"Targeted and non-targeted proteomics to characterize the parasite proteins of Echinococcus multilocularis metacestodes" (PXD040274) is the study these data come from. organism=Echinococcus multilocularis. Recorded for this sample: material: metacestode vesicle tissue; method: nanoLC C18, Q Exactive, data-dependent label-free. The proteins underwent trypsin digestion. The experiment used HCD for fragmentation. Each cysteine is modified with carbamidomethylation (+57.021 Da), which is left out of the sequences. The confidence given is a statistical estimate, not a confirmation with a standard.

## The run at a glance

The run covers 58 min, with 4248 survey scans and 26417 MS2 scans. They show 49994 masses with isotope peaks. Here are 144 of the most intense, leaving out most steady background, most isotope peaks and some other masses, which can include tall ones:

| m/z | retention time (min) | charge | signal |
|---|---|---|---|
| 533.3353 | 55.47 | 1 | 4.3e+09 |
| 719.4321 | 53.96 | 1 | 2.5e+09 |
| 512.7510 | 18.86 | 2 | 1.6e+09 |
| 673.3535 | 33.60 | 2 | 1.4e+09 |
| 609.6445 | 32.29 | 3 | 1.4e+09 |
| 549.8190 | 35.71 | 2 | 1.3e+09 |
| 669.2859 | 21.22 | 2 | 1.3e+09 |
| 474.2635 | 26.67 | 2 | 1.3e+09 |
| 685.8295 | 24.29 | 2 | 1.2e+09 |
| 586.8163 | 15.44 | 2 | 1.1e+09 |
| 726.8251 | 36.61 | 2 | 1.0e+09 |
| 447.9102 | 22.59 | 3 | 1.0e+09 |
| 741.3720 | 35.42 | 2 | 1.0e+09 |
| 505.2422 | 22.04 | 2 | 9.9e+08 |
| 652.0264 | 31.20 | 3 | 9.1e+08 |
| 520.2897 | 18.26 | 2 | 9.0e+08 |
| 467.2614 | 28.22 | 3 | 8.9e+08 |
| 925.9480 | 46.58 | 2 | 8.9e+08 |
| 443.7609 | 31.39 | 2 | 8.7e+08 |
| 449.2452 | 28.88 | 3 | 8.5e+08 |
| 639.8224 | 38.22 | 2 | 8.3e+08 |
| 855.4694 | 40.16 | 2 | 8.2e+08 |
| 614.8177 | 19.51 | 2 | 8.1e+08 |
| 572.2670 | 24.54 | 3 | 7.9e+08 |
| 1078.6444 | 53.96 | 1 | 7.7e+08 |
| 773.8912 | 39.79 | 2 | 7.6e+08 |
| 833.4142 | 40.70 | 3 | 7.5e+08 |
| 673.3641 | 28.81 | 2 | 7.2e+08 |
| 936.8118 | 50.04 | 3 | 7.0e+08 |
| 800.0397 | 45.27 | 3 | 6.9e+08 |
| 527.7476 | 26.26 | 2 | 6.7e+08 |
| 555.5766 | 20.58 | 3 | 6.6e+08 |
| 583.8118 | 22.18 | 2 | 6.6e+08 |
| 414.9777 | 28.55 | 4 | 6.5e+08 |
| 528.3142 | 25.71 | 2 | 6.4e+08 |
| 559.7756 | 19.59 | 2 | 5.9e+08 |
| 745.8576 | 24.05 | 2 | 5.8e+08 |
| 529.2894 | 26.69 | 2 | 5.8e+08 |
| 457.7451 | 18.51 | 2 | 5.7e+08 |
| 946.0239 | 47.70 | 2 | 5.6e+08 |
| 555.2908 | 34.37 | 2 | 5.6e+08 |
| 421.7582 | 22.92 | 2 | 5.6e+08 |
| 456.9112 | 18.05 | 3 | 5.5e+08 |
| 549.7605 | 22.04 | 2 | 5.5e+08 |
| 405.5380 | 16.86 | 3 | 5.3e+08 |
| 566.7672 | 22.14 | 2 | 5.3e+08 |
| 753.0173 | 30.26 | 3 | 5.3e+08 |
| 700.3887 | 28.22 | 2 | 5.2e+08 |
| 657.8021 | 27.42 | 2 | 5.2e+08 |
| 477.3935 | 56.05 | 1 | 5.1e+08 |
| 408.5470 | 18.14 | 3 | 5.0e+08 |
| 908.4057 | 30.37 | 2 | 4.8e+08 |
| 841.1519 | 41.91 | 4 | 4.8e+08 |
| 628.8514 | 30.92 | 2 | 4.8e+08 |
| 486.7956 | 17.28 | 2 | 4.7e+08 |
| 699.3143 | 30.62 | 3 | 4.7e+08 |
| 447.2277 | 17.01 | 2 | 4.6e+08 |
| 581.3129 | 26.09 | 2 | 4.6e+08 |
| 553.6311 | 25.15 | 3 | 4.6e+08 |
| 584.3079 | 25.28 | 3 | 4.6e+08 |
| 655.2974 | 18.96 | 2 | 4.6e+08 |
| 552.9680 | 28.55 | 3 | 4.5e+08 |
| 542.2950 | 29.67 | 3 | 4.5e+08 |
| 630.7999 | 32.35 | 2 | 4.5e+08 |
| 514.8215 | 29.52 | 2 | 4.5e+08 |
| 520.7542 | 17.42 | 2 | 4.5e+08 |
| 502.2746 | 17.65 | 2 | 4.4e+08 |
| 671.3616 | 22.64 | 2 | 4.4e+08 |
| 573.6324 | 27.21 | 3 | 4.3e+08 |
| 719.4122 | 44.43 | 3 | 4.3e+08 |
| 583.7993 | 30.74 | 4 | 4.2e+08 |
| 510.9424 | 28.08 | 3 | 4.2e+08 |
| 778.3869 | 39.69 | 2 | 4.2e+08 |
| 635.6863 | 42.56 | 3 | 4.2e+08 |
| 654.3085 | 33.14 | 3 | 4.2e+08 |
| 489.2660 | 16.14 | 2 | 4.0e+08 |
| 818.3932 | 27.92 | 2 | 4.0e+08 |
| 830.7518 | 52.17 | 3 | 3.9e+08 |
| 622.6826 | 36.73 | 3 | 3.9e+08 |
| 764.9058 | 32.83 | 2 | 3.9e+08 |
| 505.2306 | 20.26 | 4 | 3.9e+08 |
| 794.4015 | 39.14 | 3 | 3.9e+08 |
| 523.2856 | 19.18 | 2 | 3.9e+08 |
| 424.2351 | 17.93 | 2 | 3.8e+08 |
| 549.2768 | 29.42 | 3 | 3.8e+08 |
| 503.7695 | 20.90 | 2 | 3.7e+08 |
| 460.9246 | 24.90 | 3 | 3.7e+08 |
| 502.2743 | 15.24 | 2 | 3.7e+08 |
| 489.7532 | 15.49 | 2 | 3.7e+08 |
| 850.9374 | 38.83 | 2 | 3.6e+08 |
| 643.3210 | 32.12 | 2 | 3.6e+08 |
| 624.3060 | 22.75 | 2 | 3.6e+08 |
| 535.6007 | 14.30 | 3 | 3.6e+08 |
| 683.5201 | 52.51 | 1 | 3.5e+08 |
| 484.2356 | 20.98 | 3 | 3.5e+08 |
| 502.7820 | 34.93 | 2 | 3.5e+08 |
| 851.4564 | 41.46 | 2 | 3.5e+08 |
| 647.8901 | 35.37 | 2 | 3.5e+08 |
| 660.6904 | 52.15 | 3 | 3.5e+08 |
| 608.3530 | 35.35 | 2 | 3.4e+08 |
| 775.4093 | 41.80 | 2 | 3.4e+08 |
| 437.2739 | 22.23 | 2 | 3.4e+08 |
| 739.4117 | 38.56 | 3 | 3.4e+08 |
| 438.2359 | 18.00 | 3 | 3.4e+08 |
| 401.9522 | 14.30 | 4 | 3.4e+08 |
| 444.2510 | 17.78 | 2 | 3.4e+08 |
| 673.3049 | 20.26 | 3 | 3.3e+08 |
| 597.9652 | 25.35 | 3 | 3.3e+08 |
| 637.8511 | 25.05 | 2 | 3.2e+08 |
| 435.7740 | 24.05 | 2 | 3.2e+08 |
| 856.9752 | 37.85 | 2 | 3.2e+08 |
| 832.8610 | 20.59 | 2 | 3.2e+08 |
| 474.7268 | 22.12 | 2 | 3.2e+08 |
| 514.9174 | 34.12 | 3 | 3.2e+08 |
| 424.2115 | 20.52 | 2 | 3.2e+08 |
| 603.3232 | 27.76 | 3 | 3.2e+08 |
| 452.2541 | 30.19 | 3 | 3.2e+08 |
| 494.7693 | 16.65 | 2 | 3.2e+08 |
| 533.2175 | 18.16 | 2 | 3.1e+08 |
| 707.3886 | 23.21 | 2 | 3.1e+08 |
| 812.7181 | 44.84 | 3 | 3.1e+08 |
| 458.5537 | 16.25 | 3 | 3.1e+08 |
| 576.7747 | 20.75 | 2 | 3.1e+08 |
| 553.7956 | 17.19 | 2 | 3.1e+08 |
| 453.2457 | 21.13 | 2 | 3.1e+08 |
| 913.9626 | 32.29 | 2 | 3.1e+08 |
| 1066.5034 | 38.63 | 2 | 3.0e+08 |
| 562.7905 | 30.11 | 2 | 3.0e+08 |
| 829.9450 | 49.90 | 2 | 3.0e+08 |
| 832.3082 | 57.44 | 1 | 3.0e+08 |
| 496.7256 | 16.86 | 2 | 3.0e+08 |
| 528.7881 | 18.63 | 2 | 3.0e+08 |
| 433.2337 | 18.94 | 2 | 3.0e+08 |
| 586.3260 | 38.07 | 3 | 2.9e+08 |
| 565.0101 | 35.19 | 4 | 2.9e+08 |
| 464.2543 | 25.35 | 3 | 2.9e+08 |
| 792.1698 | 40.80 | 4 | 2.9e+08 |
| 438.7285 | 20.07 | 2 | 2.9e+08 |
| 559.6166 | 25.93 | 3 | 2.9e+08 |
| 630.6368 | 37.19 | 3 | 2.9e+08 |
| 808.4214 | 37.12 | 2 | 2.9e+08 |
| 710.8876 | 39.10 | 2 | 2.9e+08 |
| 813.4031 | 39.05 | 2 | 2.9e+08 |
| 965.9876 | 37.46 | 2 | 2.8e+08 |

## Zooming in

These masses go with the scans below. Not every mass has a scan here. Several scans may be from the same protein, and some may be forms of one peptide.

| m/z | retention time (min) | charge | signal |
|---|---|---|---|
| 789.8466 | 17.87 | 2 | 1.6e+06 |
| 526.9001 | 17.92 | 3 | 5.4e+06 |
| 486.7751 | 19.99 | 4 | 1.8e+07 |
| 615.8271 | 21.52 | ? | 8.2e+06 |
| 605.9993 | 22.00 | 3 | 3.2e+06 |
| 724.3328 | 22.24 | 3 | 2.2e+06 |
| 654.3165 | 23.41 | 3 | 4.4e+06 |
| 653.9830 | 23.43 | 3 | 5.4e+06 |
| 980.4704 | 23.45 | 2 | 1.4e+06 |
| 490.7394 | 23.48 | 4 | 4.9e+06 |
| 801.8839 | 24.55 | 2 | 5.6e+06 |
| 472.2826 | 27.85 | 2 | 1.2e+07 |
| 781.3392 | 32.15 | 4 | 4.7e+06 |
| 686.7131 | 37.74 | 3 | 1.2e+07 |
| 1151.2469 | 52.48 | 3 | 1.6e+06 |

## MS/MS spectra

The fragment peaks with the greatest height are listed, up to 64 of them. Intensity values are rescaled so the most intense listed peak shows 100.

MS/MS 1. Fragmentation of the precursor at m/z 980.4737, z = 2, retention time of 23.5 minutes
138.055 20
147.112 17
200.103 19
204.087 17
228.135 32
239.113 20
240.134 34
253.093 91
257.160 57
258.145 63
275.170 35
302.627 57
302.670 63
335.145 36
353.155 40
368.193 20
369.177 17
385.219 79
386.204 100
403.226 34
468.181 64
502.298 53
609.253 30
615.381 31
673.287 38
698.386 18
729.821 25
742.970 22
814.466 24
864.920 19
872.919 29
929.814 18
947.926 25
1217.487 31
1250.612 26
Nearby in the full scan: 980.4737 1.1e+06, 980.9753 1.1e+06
Peak labels: {"y1": 147.11, "y2": 275.17, "y3": 403.23, "y4": 502.30, "y5": 615.38, "y7": 814.47, "y10": 1250.61, "y14²⁺": 872.92, "b3": 353.16, "b4": 468.18, "b10": 1217.49, "b10²⁺": 609.25, "b11²⁺": 673.29, "b12²⁺": 729.82, "y2-H2O": 257.16, "y2-NH3": 258.15, "y3-H2O": 385.22, "y3-NH3": 386.20, "b3-H2O": 335.15, "int(AQ)": 200.10, "int(VQ)": 228.14, "int(HD)": 253.09}
ID: SQHDKNCEFAQLVQQK
Assignment confidence: high
Other possibilities: none

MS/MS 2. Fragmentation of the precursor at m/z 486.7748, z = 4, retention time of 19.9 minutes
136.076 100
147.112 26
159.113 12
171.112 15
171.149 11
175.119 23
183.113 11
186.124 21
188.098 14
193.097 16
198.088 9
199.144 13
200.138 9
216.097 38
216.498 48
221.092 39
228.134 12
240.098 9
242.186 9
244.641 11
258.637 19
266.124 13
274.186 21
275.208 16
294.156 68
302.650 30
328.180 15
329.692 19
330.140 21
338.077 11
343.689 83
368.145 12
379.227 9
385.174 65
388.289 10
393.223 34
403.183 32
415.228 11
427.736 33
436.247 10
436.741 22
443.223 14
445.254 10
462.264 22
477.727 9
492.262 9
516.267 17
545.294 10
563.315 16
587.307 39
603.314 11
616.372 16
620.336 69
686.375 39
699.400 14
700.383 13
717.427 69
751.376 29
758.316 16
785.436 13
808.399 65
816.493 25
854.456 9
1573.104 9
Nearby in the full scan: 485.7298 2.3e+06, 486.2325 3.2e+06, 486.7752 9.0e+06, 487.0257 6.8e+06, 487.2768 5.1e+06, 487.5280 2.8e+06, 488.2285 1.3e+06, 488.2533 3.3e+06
Peak labels: {"y1": 147.11, "y2": 275.21, "y3": 388.29, "y5": 616.37, "y6": 717.43, "y7": 816.49, "b2": 266.12, "b3": 403.18, "b4": 516.27, "b4²⁺": 258.64, "b5": 587.31, "b5²⁺": 294.16, "b6": 686.38, "b6²⁺": 343.69, "b7": 785.44, "b7²⁺": 393.22, "b8²⁺": 436.74, "b3-H2O": 385.17, "b8-H2O": 854.46, "b8-H2O²⁺": 427.74, "b9-NH3²⁺": 492.26, "int(AV)": 171.11, "int(VV-CO)": 171.15, "int(SQ-H2O)": 198.09, "int(VV)": 199.14, "int(QV-CO)": 200.14, "int(SQ)": 216.10, "int(QV)": 228.13, "int(LK)": 242.19, "int(TNN)": 330.14, "int(VSQQ)": 443.22}
ID: HQHIAVVSQQVTNNLKK
Assignment confidence: high
Other possibilities: none

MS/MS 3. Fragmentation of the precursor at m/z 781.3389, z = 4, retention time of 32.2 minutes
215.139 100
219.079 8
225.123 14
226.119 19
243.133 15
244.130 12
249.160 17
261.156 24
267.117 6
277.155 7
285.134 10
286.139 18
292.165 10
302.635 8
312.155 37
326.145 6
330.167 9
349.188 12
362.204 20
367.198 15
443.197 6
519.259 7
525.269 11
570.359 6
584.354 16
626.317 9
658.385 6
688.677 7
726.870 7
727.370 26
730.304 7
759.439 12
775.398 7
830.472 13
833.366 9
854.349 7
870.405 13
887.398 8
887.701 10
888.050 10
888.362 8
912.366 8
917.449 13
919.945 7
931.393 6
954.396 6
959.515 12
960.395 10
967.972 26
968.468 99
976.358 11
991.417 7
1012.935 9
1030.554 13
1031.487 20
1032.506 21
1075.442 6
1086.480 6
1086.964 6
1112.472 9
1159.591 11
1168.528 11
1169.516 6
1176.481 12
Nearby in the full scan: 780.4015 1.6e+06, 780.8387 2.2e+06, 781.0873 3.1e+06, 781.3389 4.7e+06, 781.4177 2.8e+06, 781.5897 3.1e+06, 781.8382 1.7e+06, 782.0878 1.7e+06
Peak labels: {"y2": 261.16, "y3": 362.20, "y4": 525.27, "y5": 626.32, "y7": 917.45, "y8": 1031.49, "y9": 1168.53, "y11²⁺": 730.30, "y16²⁺": 1012.94, "y17²⁺": 1086.48, "y21³⁺": 887.40, "b2": 243.13, "b3": 330.17, "y2-NH3": 244.13, "b2-H2O": 225.12, "b3-H2O": 312.16, "b4-H2O": 443.20, "b8-H2O": 931.39, "a2": 215.14, "int(STH)": 326.15}
ID: ELSMYSTHFHLAEDCMHNYQTYTNK selected as M+2
Assignment confidence: high
Other possibilities: none

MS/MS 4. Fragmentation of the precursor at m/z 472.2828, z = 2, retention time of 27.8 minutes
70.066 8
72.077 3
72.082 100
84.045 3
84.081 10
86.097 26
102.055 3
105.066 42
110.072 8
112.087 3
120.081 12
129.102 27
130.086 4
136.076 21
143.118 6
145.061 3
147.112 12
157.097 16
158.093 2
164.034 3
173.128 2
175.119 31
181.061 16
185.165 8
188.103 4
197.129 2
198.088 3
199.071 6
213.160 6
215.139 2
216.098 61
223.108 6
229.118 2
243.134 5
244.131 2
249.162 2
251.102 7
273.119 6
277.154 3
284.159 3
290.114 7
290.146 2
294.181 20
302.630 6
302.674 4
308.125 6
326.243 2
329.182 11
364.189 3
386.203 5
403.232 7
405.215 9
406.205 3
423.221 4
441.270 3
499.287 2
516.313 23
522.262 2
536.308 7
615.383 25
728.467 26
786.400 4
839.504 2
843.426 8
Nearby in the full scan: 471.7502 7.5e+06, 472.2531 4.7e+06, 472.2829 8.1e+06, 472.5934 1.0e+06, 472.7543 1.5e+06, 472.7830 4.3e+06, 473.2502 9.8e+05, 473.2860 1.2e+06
Peak labels: {"y1": 175.12, "y2": 290.15, "y3": 403.23, "y4": 516.31, "y5": 615.38, "y6": 728.47, "b2": 216.10, "b3": 329.18, "y1-NH3": 158.09, "y2-NH3": 273.12, "y3-NH3": 386.20, "y4-NH3": 499.29, "y7-NH3": 839.50, "b2-H2O": 198.09, "b2-NH3": 199.07, "a2": 188.10, "int(LV-CO)": 185.17, "int(LV)": 213.16, "int(LD)": 229.12, "int(LVI)": 326.24, "int(VILD)": 441.27, "imm. V": 72.08, "imm. Q-NH3": 84.05, "imm. L/I": 86.10, "imm. R-NH3": 112.09}
ID: SQLVILDR
Assignment confidence: high
Other possibilities: none
Likely also present: VGSYLEFK [z=2] - y1 147.11, b2 157.10, b3 244.13, y2 294.18, y3 423.22, y4 536.31, y6 786.40, y7 843.43

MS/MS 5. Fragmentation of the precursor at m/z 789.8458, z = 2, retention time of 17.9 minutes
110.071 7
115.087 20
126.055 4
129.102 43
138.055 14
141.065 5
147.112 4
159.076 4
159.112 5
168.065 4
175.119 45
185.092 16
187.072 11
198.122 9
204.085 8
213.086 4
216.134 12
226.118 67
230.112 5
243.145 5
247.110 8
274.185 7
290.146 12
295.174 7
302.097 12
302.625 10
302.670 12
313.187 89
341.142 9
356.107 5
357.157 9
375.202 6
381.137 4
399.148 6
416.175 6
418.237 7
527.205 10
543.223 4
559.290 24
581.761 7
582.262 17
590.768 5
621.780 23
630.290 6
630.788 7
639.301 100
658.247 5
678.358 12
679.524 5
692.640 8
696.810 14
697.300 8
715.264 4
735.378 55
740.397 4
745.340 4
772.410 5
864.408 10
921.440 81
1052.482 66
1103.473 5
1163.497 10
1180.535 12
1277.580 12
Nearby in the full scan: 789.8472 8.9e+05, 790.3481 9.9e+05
Peak labels: {"y1": 175.12, "y2": 290.15, "y3": 418.24, "y5": 678.36, "y6": 735.38, "y7": 864.41, "y8": 921.44, "y9": 1052.48, "y10": 1180.54, "y10²⁺": 590.77, "y11": 1277.58, "y11²⁺": 639.30, "y12²⁺": 696.81, "b2": 187.07, "b3": 302.10, "b4": 399.15, "b5": 527.21, "b6": 658.25, "b7": 715.26, "y10-NH3": 1163.50, "y10-H2O²⁺": 581.76, "y10-NH3²⁺": 582.26, "y11-H2O²⁺": 630.29, "y11-NH3²⁺": 630.79, "b4-H2O": 381.14, "a2": 159.08, "int(DP-CO)": 185.09, "int(PQ-CO)": 198.12, "int(DP)": 213.09, "int(PQ)": 226.12, "int(DPQ)": 341.14, "int(PQM)": 357.16, "int(PQMGE)": 543.22}
ID: ADDPQMGEGPYKDR
Assignment confidence: high
Other possibilities: none

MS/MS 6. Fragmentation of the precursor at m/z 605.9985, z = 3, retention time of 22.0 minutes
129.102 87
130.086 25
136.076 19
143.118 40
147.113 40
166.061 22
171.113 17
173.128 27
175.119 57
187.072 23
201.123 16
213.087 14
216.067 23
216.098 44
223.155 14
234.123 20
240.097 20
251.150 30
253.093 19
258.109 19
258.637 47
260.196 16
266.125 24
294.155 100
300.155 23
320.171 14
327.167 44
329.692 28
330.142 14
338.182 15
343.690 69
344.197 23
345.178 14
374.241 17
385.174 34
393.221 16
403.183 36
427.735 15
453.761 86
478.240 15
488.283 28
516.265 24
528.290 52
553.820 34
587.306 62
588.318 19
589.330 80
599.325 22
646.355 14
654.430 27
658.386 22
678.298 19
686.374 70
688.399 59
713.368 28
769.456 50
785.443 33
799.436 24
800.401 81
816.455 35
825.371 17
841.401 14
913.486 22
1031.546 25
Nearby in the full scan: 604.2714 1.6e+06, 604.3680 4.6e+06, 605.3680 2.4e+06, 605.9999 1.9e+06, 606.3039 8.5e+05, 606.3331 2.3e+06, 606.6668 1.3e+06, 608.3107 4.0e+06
Compared with scan 2, the neutral mass is about 128.10 Da lighter. Shared peaks include scan 2's b4²⁺, b5, b5²⁺, b6, b6²⁺, b7, b7²⁺ and y1. Shifted by that mass: scan 2's y3 to 260.20 (y2 here), y5 to 488.28 (y4 here), y6 to 589.33 (y5 here), y7 to 688.40 (y6 here).
Peak labels: {"y1": 147.11, "y2": 260.20, "y3": 374.24, "y4": 488.28, "y5": 589.33, "y6": 688.40, "y7": 816.46, "y9": 1031.55, "b2": 266.13, "b3": 403.18, "b4": 516.27, "b4²⁺": 258.64, "b5": 587.31, "b5²⁺": 294.16, "b6": 686.37, "b6²⁺": 343.69, "b7": 785.44, "b7²⁺": 393.22, "y1-H2O": 129.10, "y1-NH3": 130.09, "y7-NH3": 799.44, "b3-H2O": 385.17, "b8-H2O²⁺": 427.74, "b13-NH3²⁺": 713.37, "int(AV-CO)": 143.12, "int(AV)": 171.11, "int(VT-CO)": 173.13, "int(VT)": 201.12, "int(SQ)": 216.10, "int(HI-CO)": 223.16, "int(HI)": 251.15, "int(TNN)": 330.14}
ID: HQHIAVVSQQVTNNLK
Assignment confidence: high
Other possibilities: none

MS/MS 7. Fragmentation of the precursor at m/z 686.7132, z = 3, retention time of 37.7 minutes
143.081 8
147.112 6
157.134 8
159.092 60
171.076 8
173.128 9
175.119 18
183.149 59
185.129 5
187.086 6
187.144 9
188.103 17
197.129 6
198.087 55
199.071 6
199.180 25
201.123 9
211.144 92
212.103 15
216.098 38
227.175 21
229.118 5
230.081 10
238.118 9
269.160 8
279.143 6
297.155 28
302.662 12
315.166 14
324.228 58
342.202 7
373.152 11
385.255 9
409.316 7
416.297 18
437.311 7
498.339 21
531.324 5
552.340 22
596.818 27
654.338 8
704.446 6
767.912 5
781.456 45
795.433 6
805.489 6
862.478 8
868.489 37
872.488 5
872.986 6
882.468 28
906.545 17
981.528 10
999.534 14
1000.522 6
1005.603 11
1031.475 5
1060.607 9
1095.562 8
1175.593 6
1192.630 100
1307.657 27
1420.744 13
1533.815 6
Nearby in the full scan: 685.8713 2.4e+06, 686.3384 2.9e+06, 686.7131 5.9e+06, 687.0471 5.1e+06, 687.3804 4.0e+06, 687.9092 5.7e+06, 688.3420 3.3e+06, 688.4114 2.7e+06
Peak labels: {"y1": 175.12, "y3": 416.30, "y4": 531.32, "y6": 795.43, "y7": 882.47, "y8": 981.53, "y10": 1192.63, "y10²⁺": 596.82, "y11": 1307.66, "y11²⁺": 654.34, "y12": 1420.74, "y13": 1533.82, "y15²⁺": 872.49, "b2": 216.10, "b3": 315.17, "y10-NH3": 1175.59, "b2-H2O": 198.09, "b2-NH3": 199.07, "b3-H2O": 297.16, "a2": 188.10, "int(PLL)": 324.23, "int(LID)": 342.20, "int(PLLI)": 437.31, "int(PLLID)": 552.34, "y15²⁺ 13C": 872.99}
ID: NTVPLLIDPNVSTYDKLR
Assignment confidence: high
Other possibilities: none
Likely also present: GEWMSPADLPLR [z=2] - b3 373.15, y3 385.26, y4 498.34, y7 781.46, y8 868.49, y9 999.53

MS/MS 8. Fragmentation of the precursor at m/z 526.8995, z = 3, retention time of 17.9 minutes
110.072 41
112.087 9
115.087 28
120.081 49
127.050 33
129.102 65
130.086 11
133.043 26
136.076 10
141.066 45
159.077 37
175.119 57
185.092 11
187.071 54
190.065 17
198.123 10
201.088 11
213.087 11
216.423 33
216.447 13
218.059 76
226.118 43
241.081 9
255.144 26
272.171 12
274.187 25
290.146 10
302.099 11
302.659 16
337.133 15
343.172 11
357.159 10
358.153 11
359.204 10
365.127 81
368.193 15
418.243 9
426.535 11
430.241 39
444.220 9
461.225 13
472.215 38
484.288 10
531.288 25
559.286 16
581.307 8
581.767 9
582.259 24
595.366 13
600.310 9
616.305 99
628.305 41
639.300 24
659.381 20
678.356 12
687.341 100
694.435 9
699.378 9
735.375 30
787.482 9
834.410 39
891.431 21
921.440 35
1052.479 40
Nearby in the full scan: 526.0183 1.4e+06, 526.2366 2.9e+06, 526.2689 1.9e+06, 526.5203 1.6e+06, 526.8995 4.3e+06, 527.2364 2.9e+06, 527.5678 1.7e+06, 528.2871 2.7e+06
Same neutral mass as scan 5, in a different charge state and at about the same time. The peaks in common include scan 5's y1, y2, y3, y5, y6, y8, y9 and y11²⁺.
Peak labels: {"y1": 175.12, "y2": 290.15, "y3": 418.24, "y4": 581.31, "y5": 678.36, "y6": 735.38, "y6²⁺": 368.19, "y8": 921.44, "y8²⁺": 461.23, "y9": 1052.48, "y11²⁺": 639.30, "y11³⁺": 426.54, "b2": 187.07, "b3": 302.10, "y10-H2O²⁺": 581.77, "y10-NH3²⁺": 582.26, "a2": 159.08, "int(PQM)": 357.16, "imm. R-NH3": 112.09, "imm. Y": 136.08}
ID: ADDPQMGEGPYKDR
Assignment confidence: high
Other possibilities: none

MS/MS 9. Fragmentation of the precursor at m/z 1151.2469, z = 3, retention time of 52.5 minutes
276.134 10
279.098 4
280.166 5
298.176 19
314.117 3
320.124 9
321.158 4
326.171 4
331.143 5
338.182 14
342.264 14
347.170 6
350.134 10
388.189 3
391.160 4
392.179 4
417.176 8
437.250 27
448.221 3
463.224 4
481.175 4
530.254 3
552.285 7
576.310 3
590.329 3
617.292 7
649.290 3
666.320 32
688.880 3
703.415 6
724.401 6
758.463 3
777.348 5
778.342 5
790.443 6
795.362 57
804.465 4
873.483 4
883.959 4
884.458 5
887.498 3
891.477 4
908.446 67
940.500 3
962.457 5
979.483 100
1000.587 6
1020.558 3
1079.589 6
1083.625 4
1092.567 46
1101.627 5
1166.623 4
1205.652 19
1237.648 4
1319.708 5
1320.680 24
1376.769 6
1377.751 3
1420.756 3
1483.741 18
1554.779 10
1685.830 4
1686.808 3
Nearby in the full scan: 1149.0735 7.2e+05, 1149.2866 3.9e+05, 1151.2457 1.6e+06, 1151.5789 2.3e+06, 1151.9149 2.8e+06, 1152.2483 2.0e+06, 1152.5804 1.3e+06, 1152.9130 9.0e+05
Peak labels: {"y2": 338.18, "y3": 437.25, "y5": 666.32, "y6": 795.36, "y7": 908.45, "y8": 979.48, "y9": 1092.57, "y10": 1205.65, "y11": 1320.68, "y12": 1483.74, "y13": 1554.78, "y14": 1685.83, "b3": 320.12, "b4": 417.18, "b6": 617.29, "b12": 1319.71, "b13": 1420.76, "b16²⁺": 883.96, "y2-NH3": 321.16, "y5-NH3": 649.29, "y6-H2O": 777.35, "y6-NH3": 778.34, "y8-NH3": 962.46, "int(FQ)": 276.13, "int(YD)": 279.10, "int(PIS-H2O)": 280.17, "int(PIS)": 298.18, "int(DPI)": 326.17, "int(QAM)": 331.14, "int(FQA)": 347.17, "int(AYD)": 350.13, "int(YDL)": 392.18, "int(TFQA)": 448.22, "int(MAYD)": 481.18, "int(PILHE)": 590.33, "int(PILHEL)": 703.42, "b16²⁺ 13C": 884.46}
ID: GFDPISPILHELTFQAMAYDLLAIENDVYR
Assignment confidence: high
Other possibilities: none

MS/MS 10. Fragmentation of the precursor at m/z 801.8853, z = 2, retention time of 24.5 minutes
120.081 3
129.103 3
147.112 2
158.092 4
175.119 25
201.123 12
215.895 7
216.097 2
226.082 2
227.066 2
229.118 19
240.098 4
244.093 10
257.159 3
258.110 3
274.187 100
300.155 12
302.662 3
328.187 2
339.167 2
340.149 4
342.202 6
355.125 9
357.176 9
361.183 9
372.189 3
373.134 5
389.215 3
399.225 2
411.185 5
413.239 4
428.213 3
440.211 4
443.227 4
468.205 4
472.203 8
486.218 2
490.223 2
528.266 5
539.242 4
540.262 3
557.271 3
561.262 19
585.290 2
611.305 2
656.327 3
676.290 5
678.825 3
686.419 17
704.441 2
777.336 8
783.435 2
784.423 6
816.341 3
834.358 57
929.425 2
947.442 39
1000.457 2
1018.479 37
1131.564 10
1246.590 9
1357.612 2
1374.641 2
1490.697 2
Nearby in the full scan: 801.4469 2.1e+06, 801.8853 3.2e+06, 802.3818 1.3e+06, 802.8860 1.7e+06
Peak labels: {"y1": 175.12, "y3": 361.18, "y4": 490.22, "y5": 561.26, "y6": 676.29, "y7": 777.34, "y8": 834.36, "y9": 947.44, "y10": 1018.48, "y11": 1131.56, "y12": 1246.59, "y13": 1374.64, "b2": 229.12, "b3": 357.18, "b4": 472.20, "b5": 585.29, "b6": 656.33, "y1-NH3": 158.09, "y8-H2O": 816.34, "y9-H2O": 929.43, "y13-NH3": 1357.61, "y13-H2O²⁺": 678.83, "b3-H2O": 339.17, "b3-NH3": 340.15, "a2": 201.12, "int(QD-CO)": 216.10, "int(EQ-H2O)": 240.10, "int(QD)": 244.09, "int(EQ)": 258.11, "int(DLA)": 300.16, "int(EQD-H2O)": 355.13, "int(EQD)": 373.13, "int(DLAL)": 413.24, "int(QDLA)": 428.21, "int(EQDL)": 486.22}
ID: VEQDLALGTDAEGER
Assignment confidence: high
Other possibilities: none

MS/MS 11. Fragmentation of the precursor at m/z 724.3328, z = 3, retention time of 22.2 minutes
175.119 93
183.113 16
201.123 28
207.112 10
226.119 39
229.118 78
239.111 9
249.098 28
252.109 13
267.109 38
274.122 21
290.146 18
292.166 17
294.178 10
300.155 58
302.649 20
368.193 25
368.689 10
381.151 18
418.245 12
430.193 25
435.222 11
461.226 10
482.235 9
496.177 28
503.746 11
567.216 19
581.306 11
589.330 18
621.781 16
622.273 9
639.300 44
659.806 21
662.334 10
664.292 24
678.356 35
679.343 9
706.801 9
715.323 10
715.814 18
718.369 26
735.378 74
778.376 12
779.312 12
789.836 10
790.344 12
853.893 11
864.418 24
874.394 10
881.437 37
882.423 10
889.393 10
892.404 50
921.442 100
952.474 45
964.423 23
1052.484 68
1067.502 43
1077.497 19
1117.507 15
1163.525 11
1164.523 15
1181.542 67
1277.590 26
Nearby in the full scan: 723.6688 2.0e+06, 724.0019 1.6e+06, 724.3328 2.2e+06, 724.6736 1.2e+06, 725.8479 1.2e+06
Peak labels: {"y1": 175.12, "y2": 290.15, "y3": 418.25, "y4": 581.31, "y5": 678.36, "y6": 735.38, "y6²⁺": 368.19, "y7": 864.42, "y8": 921.44, "y8²⁺": 461.23, "y9": 1052.48, "y11": 1277.59, "y11²⁺": 639.30, "y15²⁺": 853.89, "b2": 229.12, "b3": 300.16, "b8": 892.40, "b10": 1117.51, "y10-NH3": 1163.53, "b8-H2O": 874.39, "a2": 201.12, "int(PQ)": 226.12, "int(YK)": 292.17, "int(KADD)": 430.19, "y10-NH3 13C": 1164.52}
ID: LDAYKADDPQMGEGPYKDR selected as M+2
Assignment confidence: fairly high
Other possibilities: none

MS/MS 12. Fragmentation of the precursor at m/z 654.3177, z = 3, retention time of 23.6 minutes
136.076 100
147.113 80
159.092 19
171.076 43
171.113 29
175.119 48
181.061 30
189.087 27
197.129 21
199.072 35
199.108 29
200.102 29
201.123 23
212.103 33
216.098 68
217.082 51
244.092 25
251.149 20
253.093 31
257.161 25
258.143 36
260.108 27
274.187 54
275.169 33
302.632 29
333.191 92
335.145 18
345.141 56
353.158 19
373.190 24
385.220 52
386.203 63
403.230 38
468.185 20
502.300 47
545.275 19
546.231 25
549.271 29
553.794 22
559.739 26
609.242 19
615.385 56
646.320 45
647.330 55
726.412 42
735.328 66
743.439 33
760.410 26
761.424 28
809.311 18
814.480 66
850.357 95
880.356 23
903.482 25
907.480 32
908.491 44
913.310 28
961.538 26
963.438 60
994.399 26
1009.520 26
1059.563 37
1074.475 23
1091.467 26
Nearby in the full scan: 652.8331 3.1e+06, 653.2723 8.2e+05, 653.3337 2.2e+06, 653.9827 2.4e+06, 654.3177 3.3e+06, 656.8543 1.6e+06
Peak labels: {"y1": 147.11, "y2": 275.17, "y3": 403.23, "y4": 502.30, "y5": 615.39, "y6": 743.44, "y7": 814.48, "y8": 961.54, "b2": 216.10, "b3": 353.16, "b4": 468.19, "y2-H2O": 257.16, "y2-NH3": 258.14, "y3-H2O": 385.22, "y3-NH3": 386.20, "y6-NH3": 726.41, "b2-NH3": 199.07, "b3-H2O": 335.15}
ID: SQHDKNCEFAQLVQQK selected as M+1
Assignment confidence: high
Other possibilities: none

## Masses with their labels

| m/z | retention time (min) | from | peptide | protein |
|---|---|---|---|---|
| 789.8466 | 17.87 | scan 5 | ADDPQMGEGPYKDR | Syntaxin binding protein 1 (A0A068Y2M2) |
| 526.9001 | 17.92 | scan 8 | ADDPQMGEGPYKDR | Syntaxin binding protein 1 (A0A068Y2M2) |
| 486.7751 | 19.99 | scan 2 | HQHIAVVSQQVTNNLKK | Syntaxin binding protein 1 (A0A068Y2M2) |
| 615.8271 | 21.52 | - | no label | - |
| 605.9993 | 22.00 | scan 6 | HQHIAVVSQQVTNNLK | Syntaxin binding protein 1 (A0A068Y2M2) |
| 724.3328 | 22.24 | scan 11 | LDAYKADDPQMGEGPYKDR selected as M+2 | Syntaxin binding protein 1 (A0A068Y2M2) |
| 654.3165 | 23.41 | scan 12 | SQHDKNCEFAQLVQQK selected as M+1 | Syntaxin binding protein 1 (A0A068Y2M2) |
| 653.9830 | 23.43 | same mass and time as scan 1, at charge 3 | SQHDKNCEFAQLVQQK | Syntaxin binding protein 1 (A0A068Y2M2) |
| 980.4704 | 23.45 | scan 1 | SQHDKNCEFAQLVQQK | Syntaxin binding protein 1 (A0A068Y2M2) |
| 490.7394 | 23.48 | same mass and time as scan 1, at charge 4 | SQHDKNCEFAQLVQQK | Syntaxin binding protein 1 (A0A068Y2M2) |
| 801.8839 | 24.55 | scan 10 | VEQDLALGTDAEGER | Syntaxin binding protein 1 (A0A068Y2M2) |
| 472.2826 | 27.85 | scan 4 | SQLVILDR | Syntaxin binding protein 1 (A0A068Y2M2) |
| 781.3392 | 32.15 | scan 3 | ELSMYSTHFHLAEDCMHNYQTYTNK selected as M+2 | Syntaxin binding protein 1 (A0A068Y2M2) |
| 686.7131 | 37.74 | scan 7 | NTVPLLIDPNVSTYDKLR | Syntaxin binding protein 1 (A0A068Y2M2) |
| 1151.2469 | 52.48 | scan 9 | GFDPISPILHELTFQAMAYDLLAIENDVYR | Syntaxin binding protein 1 (A0A068Y2M2) |

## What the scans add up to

- Scans 1, 2, 3, 4, 5, 6, 7, 8, 9, 10, 11 and 12: 10 peptides of Syntaxin binding protein 1 (EmuJ_000380500, A0A068Y2M2). These scans cover residues 104-176, 204-220, 252-276, 280-294 and 301-318 of its 624 residues.